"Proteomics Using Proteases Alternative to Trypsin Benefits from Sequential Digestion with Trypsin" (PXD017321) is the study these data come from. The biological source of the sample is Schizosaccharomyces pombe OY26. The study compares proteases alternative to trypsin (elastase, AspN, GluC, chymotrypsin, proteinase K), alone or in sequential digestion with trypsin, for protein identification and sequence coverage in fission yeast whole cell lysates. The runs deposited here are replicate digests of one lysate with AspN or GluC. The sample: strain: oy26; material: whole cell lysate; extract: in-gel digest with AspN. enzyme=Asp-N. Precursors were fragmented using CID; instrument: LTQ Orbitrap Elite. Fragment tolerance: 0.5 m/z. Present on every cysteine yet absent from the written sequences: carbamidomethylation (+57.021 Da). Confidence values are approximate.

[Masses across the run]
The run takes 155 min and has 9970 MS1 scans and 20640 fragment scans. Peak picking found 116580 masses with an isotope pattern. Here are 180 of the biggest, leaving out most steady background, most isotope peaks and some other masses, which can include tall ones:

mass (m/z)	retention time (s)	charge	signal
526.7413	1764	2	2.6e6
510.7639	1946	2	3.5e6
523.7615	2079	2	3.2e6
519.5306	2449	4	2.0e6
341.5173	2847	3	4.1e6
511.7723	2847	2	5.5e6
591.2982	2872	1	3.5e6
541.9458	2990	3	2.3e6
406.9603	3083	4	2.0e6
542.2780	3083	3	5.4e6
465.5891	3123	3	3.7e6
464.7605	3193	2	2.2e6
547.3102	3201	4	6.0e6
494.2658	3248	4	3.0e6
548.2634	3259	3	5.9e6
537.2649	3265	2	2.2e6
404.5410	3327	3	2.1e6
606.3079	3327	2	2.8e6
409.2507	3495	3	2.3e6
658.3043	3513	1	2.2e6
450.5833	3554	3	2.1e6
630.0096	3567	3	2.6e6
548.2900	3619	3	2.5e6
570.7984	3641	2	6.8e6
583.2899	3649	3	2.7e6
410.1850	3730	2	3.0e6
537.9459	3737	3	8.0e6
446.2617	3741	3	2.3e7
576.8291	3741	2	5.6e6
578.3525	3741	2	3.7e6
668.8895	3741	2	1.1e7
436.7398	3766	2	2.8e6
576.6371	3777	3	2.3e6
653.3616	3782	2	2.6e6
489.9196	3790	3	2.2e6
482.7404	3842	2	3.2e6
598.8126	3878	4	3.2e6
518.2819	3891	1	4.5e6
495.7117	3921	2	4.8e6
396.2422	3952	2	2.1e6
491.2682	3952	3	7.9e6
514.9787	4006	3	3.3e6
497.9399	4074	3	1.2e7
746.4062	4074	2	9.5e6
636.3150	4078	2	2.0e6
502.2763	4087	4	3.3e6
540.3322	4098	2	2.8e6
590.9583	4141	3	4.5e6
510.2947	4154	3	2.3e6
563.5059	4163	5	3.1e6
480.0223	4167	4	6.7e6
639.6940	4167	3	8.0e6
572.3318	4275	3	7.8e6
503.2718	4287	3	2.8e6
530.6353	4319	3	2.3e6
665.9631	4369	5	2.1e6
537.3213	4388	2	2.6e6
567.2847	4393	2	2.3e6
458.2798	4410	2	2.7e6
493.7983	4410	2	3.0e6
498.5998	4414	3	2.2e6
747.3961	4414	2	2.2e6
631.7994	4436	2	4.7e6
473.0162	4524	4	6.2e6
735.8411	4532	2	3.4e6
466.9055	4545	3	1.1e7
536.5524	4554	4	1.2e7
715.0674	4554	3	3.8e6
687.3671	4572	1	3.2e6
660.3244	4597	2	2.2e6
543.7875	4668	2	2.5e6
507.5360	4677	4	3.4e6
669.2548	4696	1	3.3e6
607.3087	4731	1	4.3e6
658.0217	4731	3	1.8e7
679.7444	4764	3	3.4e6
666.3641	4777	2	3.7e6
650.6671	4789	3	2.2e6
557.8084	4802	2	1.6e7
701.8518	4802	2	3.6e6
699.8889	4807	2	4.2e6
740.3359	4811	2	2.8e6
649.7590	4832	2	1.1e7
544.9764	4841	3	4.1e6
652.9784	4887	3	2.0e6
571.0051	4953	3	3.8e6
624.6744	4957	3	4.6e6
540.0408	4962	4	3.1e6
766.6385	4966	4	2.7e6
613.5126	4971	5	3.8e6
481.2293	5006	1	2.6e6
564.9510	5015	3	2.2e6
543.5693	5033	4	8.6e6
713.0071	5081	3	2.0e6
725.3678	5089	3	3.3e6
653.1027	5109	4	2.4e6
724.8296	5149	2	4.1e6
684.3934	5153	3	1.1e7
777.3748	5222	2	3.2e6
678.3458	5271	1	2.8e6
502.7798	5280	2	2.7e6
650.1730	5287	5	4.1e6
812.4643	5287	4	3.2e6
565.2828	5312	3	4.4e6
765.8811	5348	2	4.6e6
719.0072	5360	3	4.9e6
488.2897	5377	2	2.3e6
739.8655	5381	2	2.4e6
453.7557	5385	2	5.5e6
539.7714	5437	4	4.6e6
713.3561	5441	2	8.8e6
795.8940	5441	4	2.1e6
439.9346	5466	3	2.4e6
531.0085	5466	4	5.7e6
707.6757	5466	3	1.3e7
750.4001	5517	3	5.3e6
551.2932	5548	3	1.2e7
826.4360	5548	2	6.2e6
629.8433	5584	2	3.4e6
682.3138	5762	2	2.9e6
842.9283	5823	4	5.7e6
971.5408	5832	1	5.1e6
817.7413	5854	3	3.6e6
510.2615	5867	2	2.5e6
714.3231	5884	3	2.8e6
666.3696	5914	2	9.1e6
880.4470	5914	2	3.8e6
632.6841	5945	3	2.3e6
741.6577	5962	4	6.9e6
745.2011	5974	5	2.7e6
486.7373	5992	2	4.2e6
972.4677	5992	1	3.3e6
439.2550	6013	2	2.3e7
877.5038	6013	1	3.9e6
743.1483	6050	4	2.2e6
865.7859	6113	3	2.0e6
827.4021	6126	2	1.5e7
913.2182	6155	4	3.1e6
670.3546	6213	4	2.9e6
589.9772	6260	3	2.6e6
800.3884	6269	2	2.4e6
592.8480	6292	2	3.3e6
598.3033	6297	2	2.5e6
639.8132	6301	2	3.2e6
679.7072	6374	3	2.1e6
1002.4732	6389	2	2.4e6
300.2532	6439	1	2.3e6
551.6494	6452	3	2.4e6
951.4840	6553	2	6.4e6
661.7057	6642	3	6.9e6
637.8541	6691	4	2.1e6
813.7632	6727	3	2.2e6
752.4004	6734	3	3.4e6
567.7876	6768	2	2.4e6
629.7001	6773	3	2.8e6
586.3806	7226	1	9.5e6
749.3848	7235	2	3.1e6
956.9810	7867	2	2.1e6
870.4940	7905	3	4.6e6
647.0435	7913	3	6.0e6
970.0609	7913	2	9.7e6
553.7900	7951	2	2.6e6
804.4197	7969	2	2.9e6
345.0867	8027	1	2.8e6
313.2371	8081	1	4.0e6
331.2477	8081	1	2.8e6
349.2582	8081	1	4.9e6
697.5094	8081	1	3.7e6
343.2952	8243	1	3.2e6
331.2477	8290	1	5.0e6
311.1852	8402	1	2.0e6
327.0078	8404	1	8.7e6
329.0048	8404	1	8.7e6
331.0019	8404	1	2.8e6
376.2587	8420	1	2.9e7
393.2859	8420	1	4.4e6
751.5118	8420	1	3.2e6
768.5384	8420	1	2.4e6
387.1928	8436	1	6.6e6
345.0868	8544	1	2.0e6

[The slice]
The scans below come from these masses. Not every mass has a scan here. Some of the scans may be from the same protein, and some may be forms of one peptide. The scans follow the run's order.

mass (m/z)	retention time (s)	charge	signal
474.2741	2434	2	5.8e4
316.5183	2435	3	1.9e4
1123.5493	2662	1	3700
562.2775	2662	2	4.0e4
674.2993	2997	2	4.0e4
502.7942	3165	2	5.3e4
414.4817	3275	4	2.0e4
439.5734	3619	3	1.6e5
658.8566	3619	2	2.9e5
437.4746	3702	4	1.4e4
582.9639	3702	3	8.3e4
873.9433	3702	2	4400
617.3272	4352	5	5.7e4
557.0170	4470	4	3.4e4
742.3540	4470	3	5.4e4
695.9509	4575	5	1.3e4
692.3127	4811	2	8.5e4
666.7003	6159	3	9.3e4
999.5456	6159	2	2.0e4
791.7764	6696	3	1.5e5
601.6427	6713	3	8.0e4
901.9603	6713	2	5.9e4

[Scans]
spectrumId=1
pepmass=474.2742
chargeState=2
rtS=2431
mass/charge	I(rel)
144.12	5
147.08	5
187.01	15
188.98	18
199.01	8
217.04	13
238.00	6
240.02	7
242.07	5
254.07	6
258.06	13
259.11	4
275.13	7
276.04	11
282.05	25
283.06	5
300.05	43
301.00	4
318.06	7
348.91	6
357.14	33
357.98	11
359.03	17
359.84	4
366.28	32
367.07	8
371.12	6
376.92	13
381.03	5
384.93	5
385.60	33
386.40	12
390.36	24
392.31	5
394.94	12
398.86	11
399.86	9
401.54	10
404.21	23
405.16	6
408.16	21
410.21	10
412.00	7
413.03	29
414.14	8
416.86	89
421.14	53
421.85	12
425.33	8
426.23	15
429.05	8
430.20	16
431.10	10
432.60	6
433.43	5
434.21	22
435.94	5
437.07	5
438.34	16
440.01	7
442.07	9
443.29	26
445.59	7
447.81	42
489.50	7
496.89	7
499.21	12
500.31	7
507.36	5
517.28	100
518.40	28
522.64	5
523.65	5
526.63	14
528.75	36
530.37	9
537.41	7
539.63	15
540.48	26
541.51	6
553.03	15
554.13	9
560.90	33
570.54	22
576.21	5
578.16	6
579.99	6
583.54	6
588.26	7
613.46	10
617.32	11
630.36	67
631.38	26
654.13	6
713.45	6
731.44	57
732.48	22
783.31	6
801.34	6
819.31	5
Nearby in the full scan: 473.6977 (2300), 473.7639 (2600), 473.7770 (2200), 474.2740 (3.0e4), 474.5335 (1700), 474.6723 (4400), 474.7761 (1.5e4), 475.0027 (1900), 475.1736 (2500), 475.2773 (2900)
Peak labels: 147.08: y1, 188.98: a2, 199.01: b2-H2O, 217.04: b2, 258.06: y2-H2O, 276.04: y2, 300.05: b3-H2O, 318.06: b3, 366.28: y6^2, 404.21: y3, 405.16: y3 iso1, 416.86: y7^2, 517.28: y4, 518.40: y4 iso1, 630.36: y5, 631.38: y5 iso1, 713.45: y6-H2O, 731.44: y6, 732.48: y6 iso1, 783.31: b7-H2O, 801.34: b7
ID: DTTILKEK [99%]
Protein: Methionine aminopeptidase 2 (fma2, O60085)

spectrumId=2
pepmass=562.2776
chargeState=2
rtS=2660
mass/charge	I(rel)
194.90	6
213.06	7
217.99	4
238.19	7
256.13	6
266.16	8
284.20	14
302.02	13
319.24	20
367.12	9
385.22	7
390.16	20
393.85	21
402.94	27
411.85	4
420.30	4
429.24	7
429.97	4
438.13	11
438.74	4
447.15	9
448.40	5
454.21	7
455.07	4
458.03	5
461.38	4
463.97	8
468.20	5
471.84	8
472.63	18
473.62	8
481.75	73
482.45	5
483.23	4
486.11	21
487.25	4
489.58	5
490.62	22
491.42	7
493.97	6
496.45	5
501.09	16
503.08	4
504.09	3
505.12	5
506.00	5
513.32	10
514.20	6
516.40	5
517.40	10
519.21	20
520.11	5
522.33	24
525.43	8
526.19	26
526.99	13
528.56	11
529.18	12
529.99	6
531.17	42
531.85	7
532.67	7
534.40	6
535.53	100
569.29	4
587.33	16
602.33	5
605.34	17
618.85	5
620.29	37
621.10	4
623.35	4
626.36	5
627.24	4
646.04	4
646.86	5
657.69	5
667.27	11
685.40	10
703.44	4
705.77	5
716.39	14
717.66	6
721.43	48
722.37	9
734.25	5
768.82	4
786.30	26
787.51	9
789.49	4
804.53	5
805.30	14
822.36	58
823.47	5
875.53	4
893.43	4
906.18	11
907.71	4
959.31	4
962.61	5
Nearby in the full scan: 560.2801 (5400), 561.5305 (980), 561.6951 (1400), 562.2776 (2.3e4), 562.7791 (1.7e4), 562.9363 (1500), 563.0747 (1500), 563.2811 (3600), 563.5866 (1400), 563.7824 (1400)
Peak labels: 213.06: b2-H2O, 302.02: b3, 319.24: y3, 390.16: y4, 447.15: y9^2, 481.75: y10-H2O^2, 486.11: b5-H2O, 487.25: b5-H2O iso1, 490.62: y10^2, 519.21: y5, 520.11: y5 iso1, 602.33: y6-H2O, 605.34: b6, 620.29: y6, 621.10: y6 iso1, 721.43: y7, 722.37: y7 iso1, 734.25: b7, 805.30: b8, 822.36: y8, 823.47: y8 iso1, 893.43: y9, 959.31: b10-H2O
ID: [Acetyl]-TSATTTEATAK [99%]
Protein: Methionine aminopeptidase 2 (fma2, O60085)

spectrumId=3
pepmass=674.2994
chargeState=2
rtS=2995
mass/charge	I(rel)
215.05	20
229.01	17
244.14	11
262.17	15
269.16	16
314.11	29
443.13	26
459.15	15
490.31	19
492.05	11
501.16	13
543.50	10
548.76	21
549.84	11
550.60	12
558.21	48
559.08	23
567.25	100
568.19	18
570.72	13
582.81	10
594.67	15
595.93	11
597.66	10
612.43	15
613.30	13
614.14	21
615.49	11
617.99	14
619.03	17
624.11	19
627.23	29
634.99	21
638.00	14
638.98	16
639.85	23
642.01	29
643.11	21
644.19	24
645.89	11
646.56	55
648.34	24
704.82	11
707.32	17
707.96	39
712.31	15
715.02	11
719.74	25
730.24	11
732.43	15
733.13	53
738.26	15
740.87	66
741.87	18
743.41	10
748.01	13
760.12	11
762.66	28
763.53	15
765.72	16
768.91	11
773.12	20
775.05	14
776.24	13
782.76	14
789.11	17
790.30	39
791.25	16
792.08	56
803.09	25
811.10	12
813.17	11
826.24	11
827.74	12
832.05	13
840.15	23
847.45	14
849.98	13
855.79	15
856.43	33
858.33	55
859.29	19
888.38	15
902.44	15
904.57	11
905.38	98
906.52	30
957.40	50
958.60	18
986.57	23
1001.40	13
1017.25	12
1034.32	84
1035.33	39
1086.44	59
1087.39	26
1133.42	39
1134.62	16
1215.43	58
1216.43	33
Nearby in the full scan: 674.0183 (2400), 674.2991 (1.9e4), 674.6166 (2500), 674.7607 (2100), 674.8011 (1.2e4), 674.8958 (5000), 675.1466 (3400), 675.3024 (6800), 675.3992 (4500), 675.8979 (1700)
Peak labels: 215.05: b2, 262.17: y2, 314.11: b3, 443.13: b4, 490.31: y4, 558.21: b5, 559.08: b5 iso1, 567.25: y10^2, 730.24: b7, 790.30: y7, 791.25: y7 iso1, 858.33: b8, 859.29: b8 iso1, 905.38: y8, 906.52: y8 iso1, 957.40: b9, 958.60: b9 iso1, 1034.32: y9, 1035.33: y9 iso1, 1086.44: b10, 1087.39: b10 iso1, 1133.42: y10, 1134.62: y10 iso1, 1215.43: b11, 1216.43: b11 iso1
ID: DVVEDDGKVEEN [95%]
Protein: Methionine aminopeptidase 2 (fma2, O60085)

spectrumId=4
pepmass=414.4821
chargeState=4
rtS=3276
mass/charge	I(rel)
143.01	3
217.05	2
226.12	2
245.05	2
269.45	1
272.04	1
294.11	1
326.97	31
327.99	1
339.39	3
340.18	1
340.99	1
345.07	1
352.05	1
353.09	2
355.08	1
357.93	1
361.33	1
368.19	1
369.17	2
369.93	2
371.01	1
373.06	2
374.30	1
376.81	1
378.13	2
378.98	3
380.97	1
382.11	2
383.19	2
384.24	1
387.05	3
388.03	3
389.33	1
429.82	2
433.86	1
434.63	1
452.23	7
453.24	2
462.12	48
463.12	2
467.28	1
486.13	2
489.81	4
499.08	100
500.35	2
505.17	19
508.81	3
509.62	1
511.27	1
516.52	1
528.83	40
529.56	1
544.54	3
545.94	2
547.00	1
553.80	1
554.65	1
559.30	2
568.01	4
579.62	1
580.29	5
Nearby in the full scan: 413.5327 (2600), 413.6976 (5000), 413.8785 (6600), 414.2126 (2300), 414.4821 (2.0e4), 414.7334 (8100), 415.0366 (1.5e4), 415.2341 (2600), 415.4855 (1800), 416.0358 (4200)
Peak labels: none made
ID: unassigned

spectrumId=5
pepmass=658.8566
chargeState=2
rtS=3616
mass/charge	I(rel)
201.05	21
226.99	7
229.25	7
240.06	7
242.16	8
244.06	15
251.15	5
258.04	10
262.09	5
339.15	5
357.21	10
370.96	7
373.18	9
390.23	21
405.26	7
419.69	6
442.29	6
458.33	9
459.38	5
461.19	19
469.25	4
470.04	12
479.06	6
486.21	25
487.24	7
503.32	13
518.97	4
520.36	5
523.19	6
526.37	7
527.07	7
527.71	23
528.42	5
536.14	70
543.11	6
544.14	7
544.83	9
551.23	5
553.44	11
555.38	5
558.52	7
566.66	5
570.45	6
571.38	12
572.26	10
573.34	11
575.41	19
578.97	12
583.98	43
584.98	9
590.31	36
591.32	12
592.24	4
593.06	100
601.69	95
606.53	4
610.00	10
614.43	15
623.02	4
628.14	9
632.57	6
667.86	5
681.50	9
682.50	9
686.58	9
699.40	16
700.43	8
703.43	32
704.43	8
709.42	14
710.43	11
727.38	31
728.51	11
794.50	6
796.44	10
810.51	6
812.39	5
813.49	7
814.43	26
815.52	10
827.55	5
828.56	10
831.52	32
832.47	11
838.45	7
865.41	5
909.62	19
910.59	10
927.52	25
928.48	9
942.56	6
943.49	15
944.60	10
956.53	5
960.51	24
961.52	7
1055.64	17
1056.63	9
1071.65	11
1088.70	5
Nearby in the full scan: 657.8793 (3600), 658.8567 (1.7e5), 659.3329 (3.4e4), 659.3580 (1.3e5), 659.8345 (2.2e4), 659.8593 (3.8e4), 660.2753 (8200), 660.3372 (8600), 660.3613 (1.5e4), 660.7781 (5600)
Peak labels: 201.05: a2, 229.25: b2, 244.06: y2-H2O, 262.09: y2, 339.15: b3-H2O, 357.21: b3, 373.18: y3-NH3, 390.23: y3, 458.33: a4, 469.25: b4-NH3, 486.21: b4, 487.24: b4 iso1, 503.32: y4, 544.83: y9^2, 573.34: y5-NH3, 590.31: y5, 591.32: y5 iso1, 593.06: b10^2, 601.69: y10^2, 614.43: b5, 699.40: a6, 703.43: y6, 704.43: y6 iso1, 709.42: b6-H2O, 727.38: b6, 728.51: b6 iso1, 796.44: b7-H2O, 813.49: y7-H2O, 814.43: b7, 815.52: b7 iso1, 831.52: y7, 832.47: y7 iso1, 909.62: b8-H2O, 910.59: b8-H2O iso1, 927.52: b8, 928.48: b8 iso1, 942.56: y8-H2O, 943.49: y8-NH3, 944.60: y8-NH3 iso1, 960.51: y8, 961.52: y8 iso1, 1055.64: b9, 1056.63: b9 iso1, 1088.70: y9
ID: DLQEKLSLKEN [99%]
Protein: Methionine aminopeptidase 2 (fma2, O60085)

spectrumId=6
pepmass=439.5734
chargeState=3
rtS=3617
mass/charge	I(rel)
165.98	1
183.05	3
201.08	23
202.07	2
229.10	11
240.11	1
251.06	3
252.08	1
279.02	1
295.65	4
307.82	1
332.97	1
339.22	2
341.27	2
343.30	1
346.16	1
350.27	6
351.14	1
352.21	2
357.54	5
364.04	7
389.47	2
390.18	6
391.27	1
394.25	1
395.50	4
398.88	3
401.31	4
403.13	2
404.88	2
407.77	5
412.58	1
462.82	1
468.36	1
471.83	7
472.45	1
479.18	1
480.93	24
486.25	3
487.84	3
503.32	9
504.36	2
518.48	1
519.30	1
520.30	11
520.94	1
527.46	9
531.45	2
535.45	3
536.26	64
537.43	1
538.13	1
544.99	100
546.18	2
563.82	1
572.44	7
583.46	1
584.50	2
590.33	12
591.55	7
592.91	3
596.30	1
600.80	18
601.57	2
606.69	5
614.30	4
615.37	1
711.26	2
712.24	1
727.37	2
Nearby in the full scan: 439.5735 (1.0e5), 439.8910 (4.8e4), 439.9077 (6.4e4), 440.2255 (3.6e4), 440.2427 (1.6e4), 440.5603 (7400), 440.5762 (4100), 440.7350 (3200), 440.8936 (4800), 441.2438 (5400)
Same neutral mass as scan 5, in a different charge state and at about the same time. The peaks in common include that scan's b2, b5, y3, y4, y5 and y9^2.
Peak labels: 201.08: a2, 229.10: b2, 295.65: y5^2, 339.22: b3-H2O, 390.18: y3, 391.27: y3 iso1, 480.93: y8^2, 503.32: y4, 504.36: y4 iso1, 536.26: y9-H2O^2 or y9-NH3^2, 544.99: y9^2, 590.33: y5, 614.30: b5, 615.37: b5 iso1
ID: DLQEKLSLKEN [99%]
Protein: Methionine aminopeptidase 2 (fma2, O60085)

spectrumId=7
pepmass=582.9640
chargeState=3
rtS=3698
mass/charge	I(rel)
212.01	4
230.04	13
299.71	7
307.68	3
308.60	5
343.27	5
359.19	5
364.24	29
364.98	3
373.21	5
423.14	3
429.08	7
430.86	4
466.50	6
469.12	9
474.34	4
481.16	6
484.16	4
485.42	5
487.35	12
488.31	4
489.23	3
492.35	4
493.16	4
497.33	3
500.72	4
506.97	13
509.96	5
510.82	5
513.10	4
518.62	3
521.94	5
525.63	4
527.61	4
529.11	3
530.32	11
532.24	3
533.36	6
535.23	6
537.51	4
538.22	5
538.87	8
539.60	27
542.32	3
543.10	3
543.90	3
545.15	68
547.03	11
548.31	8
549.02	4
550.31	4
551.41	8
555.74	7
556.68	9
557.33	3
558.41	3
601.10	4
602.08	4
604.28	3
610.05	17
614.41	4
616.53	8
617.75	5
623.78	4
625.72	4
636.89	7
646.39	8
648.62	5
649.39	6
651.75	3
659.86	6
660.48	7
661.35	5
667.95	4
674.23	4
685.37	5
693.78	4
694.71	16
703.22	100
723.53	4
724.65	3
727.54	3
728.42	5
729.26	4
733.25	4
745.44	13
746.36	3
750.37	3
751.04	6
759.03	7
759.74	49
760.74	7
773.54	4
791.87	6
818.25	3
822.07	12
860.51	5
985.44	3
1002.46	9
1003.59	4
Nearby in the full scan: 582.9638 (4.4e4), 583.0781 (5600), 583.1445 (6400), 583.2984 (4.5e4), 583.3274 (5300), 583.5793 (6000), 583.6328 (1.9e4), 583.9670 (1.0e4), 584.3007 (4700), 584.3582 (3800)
Peak labels: 230.04: b2, 359.19: y3, 469.12: y11^3, 487.35: y4, 488.31: y4 iso1, 506.97: y12^3, 539.60: b13^3, 610.05: y10^2, 616.53: y5, 685.37: b5, 703.22: y11^2, 745.44: y6, 746.36: y6 iso1, 759.74: y12^2, 860.51: y7, 1002.46: b8, 1003.59: b8 iso1
ID: DNLWRTTDEEKRAL [99%]
Protein: Methionine aminopeptidase 2 (fma2, O60085)

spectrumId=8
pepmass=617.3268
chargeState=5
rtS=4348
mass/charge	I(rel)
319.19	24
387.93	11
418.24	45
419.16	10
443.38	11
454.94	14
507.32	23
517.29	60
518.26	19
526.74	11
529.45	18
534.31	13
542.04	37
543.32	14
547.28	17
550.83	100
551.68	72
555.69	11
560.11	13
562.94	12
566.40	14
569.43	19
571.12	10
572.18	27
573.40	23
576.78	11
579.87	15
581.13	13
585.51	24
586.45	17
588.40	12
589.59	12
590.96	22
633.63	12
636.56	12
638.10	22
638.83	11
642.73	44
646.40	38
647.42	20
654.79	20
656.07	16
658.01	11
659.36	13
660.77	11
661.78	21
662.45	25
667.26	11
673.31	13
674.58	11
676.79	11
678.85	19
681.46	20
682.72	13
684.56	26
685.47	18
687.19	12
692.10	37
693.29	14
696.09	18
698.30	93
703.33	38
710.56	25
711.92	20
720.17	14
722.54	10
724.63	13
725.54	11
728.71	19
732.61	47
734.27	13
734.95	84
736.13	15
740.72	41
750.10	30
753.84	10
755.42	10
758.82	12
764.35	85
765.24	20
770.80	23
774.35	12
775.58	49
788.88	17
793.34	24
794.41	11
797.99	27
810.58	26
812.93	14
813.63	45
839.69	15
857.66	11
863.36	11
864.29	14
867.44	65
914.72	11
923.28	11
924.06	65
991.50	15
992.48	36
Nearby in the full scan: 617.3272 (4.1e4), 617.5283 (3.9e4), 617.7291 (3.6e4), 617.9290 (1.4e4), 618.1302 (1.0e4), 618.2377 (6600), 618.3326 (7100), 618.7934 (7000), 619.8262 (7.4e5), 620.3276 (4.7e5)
Peak labels: 319.19: y3, 418.24: y4, 419.16: y4 iso1, 517.29: y5, 518.26: y5 iso1, 550.83: y10^2, 646.40: y6, 647.42: y6 iso1, 703.33: b12^2, 732.61: y13^2, 740.72: y19^3, 753.84: b13^2, 764.35: y20^3, 774.35: y7, 793.34: b7, 794.41: b7 iso1, 810.58: b14^2, 839.69: y15^2, 992.48: b9
ID: DIRGSYTAQFEHTIILHPTQKEVVSRG [99%]
Protein: Methionine aminopeptidase 2 (fma2, O60085)

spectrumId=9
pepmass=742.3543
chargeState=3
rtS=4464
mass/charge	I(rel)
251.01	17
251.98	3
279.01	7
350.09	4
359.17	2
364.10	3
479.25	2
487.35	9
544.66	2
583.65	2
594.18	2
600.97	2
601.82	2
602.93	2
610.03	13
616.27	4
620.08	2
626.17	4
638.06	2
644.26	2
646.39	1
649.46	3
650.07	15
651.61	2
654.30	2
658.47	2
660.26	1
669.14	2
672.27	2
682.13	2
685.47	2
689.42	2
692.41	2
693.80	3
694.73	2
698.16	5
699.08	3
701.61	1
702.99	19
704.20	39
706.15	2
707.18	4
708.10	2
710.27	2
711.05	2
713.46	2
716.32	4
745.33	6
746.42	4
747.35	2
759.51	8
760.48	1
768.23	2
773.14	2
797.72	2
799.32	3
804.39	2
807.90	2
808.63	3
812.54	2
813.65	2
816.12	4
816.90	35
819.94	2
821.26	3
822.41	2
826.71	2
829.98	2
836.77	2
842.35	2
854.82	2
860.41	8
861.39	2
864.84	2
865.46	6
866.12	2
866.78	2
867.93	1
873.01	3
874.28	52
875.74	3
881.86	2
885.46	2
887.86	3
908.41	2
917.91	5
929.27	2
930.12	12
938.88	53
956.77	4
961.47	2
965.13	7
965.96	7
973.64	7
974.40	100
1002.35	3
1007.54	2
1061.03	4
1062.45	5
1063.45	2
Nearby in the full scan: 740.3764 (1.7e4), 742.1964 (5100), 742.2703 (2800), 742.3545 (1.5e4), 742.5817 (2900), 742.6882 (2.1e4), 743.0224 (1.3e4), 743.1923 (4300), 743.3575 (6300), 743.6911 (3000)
Relative to scan 7, the neutral mass is about 478.17 Da heavier. Recurring here: that scan's y4, y5, y6, y7, y10^2, y11^2 and y12^2.
Peak labels: 251.01: a2, 279.01: b2, 350.09: b3, 479.25: b4, 487.35: y4, 594.18: b5, 610.03: y10^2, 616.27: y5, 650.07: y16^3, 702.99: y11^2, 704.20: y17^3, 745.33: y6, 759.51: y12^2, 816.90: y13^2, 821.26: b7, 822.41: b7 iso1, 860.41: y7, 861.39: y7 iso1, 874.28: y14^2, 930.12: y15-NH3^2, 938.88: y15^2, 974.40: y16^2, 1062.45: y9, 1063.45: y9 iso1
ID: DYAEDNLWRTTDEEKRAL [99%]
Protein: Methionine aminopeptidase 2 (fma2, O60085)

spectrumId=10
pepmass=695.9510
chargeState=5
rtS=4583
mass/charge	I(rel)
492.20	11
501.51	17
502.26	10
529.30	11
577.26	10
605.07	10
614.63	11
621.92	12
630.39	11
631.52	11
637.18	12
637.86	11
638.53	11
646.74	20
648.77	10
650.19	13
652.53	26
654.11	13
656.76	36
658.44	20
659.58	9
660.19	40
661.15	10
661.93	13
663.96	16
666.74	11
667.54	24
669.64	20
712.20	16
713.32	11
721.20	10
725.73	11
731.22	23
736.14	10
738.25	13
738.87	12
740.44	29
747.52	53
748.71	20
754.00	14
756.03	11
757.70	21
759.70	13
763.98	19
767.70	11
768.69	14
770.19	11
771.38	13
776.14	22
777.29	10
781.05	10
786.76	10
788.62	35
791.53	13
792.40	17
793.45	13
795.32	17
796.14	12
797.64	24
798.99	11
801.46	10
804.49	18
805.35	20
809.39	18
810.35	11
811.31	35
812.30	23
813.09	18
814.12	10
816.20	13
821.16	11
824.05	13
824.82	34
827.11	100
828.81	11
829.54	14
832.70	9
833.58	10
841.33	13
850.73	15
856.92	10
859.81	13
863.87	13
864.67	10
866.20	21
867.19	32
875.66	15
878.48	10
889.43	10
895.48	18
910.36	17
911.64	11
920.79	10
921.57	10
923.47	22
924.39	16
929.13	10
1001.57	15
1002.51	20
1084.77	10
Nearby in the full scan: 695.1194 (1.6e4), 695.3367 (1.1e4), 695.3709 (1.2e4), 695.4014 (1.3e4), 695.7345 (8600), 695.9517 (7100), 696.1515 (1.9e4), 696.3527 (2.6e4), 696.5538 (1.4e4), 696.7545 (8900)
Compared with scan 8, this peptide measures about 393.12 Da heavier. Shifted by that mass, divided by the ion's charge: that scan's y3 to 712.20 (y6 here), y4 to 811.31 (y7 here), y5 to 910.36 (y8 here), y10^2 to 747.52 (y13^2 here).
Peak labels: 529.30: b5, 712.20: y6, 747.52: y13^2, 811.31: y7, 812.30: y7 iso1, 867.19: b15^2, 910.36: y8, 929.13: y16^2 or y24^3
ID: DIRGSYTAQFEHTIILHPTQKEVVSRGDDY [99%]
Protein: Methionine aminopeptidase 2 (fma2, O60085)

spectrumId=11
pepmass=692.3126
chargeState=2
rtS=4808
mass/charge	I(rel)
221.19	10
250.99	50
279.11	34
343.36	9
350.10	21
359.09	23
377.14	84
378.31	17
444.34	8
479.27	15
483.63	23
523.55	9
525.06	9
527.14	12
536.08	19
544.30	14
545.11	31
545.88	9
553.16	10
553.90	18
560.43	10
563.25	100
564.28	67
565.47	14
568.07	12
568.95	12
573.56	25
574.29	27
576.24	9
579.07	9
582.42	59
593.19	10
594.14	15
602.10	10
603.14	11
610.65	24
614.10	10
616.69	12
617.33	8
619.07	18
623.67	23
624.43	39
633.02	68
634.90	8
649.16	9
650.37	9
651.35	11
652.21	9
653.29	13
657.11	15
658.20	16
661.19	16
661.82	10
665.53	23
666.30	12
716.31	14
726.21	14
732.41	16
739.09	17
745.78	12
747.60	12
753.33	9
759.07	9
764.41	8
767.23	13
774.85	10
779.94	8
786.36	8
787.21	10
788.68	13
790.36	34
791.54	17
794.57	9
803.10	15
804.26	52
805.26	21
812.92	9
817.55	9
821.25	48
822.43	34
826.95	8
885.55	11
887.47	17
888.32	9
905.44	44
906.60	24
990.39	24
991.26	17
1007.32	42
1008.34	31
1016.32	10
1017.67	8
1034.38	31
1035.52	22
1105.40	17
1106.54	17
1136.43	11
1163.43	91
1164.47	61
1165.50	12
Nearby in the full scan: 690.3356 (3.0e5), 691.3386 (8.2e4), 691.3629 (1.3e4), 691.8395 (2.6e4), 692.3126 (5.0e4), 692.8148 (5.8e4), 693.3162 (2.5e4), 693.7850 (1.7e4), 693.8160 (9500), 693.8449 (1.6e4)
Against scan 9, the neutral mass is about 841.43 Da lighter. Shared peaks include that scan's b2, b3, b5 and b7. Moved by the same mass: scan 9's y9 to 221.19 (y2 here).
Peak labels: 221.19: y2, 250.99: a2, 279.11: b2, 350.10: b3, 359.09: y3-H2O, 377.14: y3, 378.31: y3 iso1, 444.34: y7-H2O^2, 553.16: y9^2, 563.25: y4, 582.42: b9^2, 594.14: b5, 634.90: y10^2, 790.36: y6, 791.54: y6 iso1, 804.26: b7-NH3, 805.26: b7-NH3 iso1, 821.25: b7, 905.44: y7, 906.60: y7 iso1, 1007.32: b8, 1008.34: b8 iso1, 1034.38: y8, 1035.52: y8 iso1, 1105.40: y9, 1163.43: b9, 1164.47: b9 iso1
ID: DYAEDNLWRTT [99%]
Protein: Methionine aminopeptidase 2 (fma2, O60085)

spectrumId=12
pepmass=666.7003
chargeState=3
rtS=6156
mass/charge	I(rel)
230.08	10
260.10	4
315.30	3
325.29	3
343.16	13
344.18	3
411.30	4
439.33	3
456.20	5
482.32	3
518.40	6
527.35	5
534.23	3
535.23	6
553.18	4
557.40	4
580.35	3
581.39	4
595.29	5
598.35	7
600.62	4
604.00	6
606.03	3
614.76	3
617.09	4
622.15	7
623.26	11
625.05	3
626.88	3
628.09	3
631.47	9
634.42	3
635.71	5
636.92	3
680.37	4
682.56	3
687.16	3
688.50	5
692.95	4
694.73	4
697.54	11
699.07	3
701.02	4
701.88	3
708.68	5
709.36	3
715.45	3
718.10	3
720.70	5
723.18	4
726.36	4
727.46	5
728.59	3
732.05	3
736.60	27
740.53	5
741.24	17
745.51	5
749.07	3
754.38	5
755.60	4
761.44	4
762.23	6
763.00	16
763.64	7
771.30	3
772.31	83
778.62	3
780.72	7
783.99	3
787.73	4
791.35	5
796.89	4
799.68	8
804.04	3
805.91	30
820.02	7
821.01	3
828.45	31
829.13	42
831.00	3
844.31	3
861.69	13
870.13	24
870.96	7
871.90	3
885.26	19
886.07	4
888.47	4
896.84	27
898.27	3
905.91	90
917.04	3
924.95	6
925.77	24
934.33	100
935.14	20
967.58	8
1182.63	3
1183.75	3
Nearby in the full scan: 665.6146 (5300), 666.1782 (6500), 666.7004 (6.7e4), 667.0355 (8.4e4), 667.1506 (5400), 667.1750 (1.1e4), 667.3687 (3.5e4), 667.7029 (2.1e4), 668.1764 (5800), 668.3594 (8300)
Peak labels: 230.08: b2, 260.10: y3, 343.16: b3, 456.20: b4, 527.35: b5, 598.35: b6, 623.26: b19^3, 631.47: y6, 680.37: b7-NH3, 697.54: b7, 736.60: y15^2, 741.24: b15^2, 763.00: y16-H2O^2, 772.31: y16^2, 805.91: b16^2, 828.45: y17^2, 870.13: b17^2, 885.26: y18^2, 896.84: b18-H2O^2 or b18-NH3^2, 905.91: b18^2, 934.33: b19^2, 967.58: b10, 1182.63: b12
ID: DNLLAAVKAATNKGIEEAGI [99%]
Protein: Methionine aminopeptidase 2 (fma2, O60085)

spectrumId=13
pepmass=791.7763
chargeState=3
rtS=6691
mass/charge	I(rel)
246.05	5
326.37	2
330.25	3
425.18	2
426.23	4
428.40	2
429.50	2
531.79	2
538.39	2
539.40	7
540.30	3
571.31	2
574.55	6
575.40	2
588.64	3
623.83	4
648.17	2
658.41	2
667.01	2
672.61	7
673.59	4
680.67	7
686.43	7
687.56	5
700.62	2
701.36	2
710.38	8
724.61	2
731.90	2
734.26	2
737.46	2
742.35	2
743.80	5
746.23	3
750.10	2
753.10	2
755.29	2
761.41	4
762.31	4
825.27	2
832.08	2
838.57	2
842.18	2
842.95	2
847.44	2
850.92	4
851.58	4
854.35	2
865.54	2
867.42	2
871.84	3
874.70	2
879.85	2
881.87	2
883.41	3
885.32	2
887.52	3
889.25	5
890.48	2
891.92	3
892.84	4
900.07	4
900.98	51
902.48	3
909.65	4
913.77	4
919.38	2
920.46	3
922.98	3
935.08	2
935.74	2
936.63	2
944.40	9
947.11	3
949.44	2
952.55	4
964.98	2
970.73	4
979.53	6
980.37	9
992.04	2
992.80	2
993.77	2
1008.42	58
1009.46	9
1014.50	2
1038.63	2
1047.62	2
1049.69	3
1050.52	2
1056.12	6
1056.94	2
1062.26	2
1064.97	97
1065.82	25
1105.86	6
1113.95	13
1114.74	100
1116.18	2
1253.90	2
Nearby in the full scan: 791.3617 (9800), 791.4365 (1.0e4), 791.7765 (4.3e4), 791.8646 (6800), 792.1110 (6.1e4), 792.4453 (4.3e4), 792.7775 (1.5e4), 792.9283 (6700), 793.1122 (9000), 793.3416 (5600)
Peak labels: 571.31: b5, 574.55: y6, 575.40: y6 iso1, 680.67: b12^2, 710.38: b20^3, 900.98: b16^2 or y9, 944.40: b17^2, 1008.42: b19^2, 1064.97: b20^2, 1113.95: b21^2
ID: DRIGESKYLLALNNLVSAGIVQ [99%]
Protein: Methionine aminopeptidase 2 (fma2, O60085)

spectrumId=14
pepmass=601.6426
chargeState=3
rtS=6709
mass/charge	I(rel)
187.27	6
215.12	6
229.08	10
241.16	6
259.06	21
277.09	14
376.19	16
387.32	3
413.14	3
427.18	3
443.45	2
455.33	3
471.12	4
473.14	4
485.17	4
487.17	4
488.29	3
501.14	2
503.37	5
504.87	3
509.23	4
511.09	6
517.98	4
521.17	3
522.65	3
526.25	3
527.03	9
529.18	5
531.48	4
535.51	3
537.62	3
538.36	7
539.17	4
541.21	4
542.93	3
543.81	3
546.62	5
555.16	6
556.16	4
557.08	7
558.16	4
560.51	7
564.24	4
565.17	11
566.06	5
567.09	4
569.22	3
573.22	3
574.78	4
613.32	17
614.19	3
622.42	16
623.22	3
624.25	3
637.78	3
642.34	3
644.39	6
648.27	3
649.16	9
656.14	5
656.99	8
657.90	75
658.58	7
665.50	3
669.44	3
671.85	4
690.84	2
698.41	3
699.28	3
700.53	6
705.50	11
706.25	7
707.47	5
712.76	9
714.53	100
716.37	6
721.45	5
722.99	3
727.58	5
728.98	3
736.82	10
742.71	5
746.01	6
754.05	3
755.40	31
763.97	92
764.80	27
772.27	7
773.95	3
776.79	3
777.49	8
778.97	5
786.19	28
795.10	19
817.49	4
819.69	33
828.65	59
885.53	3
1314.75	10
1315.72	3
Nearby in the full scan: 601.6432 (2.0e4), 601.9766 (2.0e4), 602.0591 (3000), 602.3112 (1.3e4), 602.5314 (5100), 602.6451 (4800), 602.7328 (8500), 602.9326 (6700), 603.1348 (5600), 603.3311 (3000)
Peak labels: 215.12: b2, 259.06: y2-H2O, 277.09: y2, 376.19: y3, 529.18: b5, 613.32: b11-H2O^2, 622.42: b11^2, 642.34: b6, 657.90: b12^2, 698.41: y6-H2O, 705.50: b13-H2O^2, 714.53: b13^2, 716.37: y6, 736.82: y13-H2O^2 or y13-NH3^2, 755.40: b14-H2O^2 or b14-NH3^2, 763.97: b14^2, 786.19: y14-H2O^2, 795.10: y14^2, 817.49: y7, 819.69: b15-H2O^2, 828.65: b15^2, 885.53: b8, 1314.75: b12, 1315.72: b12 iso1
ID: DVVNTIENTTRALVEE [99%]
Protein: Methionine aminopeptidase 2 (fma2, O60085)

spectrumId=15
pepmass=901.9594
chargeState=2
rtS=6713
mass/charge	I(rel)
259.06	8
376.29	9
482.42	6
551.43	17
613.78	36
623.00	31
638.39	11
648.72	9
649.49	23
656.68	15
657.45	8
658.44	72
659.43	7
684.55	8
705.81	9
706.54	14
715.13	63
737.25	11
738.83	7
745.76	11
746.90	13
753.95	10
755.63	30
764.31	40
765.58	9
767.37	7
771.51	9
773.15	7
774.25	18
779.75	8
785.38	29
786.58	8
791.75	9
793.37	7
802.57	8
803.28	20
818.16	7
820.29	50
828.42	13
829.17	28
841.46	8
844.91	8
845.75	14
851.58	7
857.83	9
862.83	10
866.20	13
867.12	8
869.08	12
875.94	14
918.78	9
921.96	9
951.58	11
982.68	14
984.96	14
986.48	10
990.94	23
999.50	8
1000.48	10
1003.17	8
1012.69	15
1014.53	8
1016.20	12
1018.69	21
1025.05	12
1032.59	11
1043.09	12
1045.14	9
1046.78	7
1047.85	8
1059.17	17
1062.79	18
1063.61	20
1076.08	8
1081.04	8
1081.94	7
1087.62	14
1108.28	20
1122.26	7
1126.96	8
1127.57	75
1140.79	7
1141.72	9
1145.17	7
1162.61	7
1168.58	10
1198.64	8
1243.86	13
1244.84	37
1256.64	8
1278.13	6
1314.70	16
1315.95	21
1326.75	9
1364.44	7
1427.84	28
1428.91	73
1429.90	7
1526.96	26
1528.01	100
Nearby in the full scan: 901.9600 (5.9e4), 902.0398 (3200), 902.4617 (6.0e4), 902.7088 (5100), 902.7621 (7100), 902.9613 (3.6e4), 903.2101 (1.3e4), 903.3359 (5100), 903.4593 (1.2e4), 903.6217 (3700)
Same neutral mass as scan 14, at another charge and at about the same time. The peaks in common include that scan's b12, b14^2 and y3.
Peak labels: 259.06: y2-H2O, 376.29: y3, 764.31: b14^2, 771.51: b7, 986.48: b9, 1014.53: y9-H2O, 1032.59: y9, 1087.62: b10, 1256.64: y11-H2O, 1314.70: b12, 1427.84: b13, 1526.96: b14
ID: DVVNTIENTTRALVEE [98%]
Protein: Methionine aminopeptidase 2 (fma2, O60085)

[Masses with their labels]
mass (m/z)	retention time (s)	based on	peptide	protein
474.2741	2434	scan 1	DTTILKEK	fma2
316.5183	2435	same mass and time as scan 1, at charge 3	DTTILKEK	fma2
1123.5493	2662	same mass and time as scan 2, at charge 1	[Acetyl]-TSATTTEATAK	fma2
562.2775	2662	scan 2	[Acetyl]-TSATTTEATAK	fma2
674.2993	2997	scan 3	DVVEDDGKVEEN	fma2
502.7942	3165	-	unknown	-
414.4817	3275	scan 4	unknown	-
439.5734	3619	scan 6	DLQEKLSLKEN	fma2
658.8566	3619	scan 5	DLQEKLSLKEN	fma2
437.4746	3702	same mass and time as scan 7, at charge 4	DNLWRTTDEEKRAL	fma2
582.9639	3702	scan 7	DNLWRTTDEEKRAL	fma2
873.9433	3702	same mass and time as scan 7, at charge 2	DNLWRTTDEEKRAL	fma2
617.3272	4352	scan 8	DIRGSYTAQFEHTIILHPTQKEVVSRG	fma2
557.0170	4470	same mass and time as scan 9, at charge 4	DYAEDNLWRTTDEEKRAL	fma2
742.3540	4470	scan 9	DYAEDNLWRTTDEEKRAL	fma2
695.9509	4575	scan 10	DIRGSYTAQFEHTIILHPTQKEVVSRGDDY	fma2
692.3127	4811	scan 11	DYAEDNLWRTT	fma2
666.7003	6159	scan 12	DNLLAAVKAATNKGIEEAGI	fma2
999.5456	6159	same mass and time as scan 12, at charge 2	DNLLAAVKAATNKGIEEAGI	fma2
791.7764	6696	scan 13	DRIGESKYLLALNNLVSAGIVQ	fma2
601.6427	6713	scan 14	DVVNTIENTTRALVEE	fma2
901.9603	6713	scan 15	DVVNTIENTTRALVEE	fma2

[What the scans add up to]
- Scans 1, 2, 3, 5, 6, 7, 8, 9, 10, 11, 12, 13, 14 and 15: 12 peptides of Methionine aminopeptidase 2 (fma2, O60085). These scans cover residues 2-35, 89-106, 143-158, 186-193, 222-241, 369-390 and 397-426 of its 426 residues.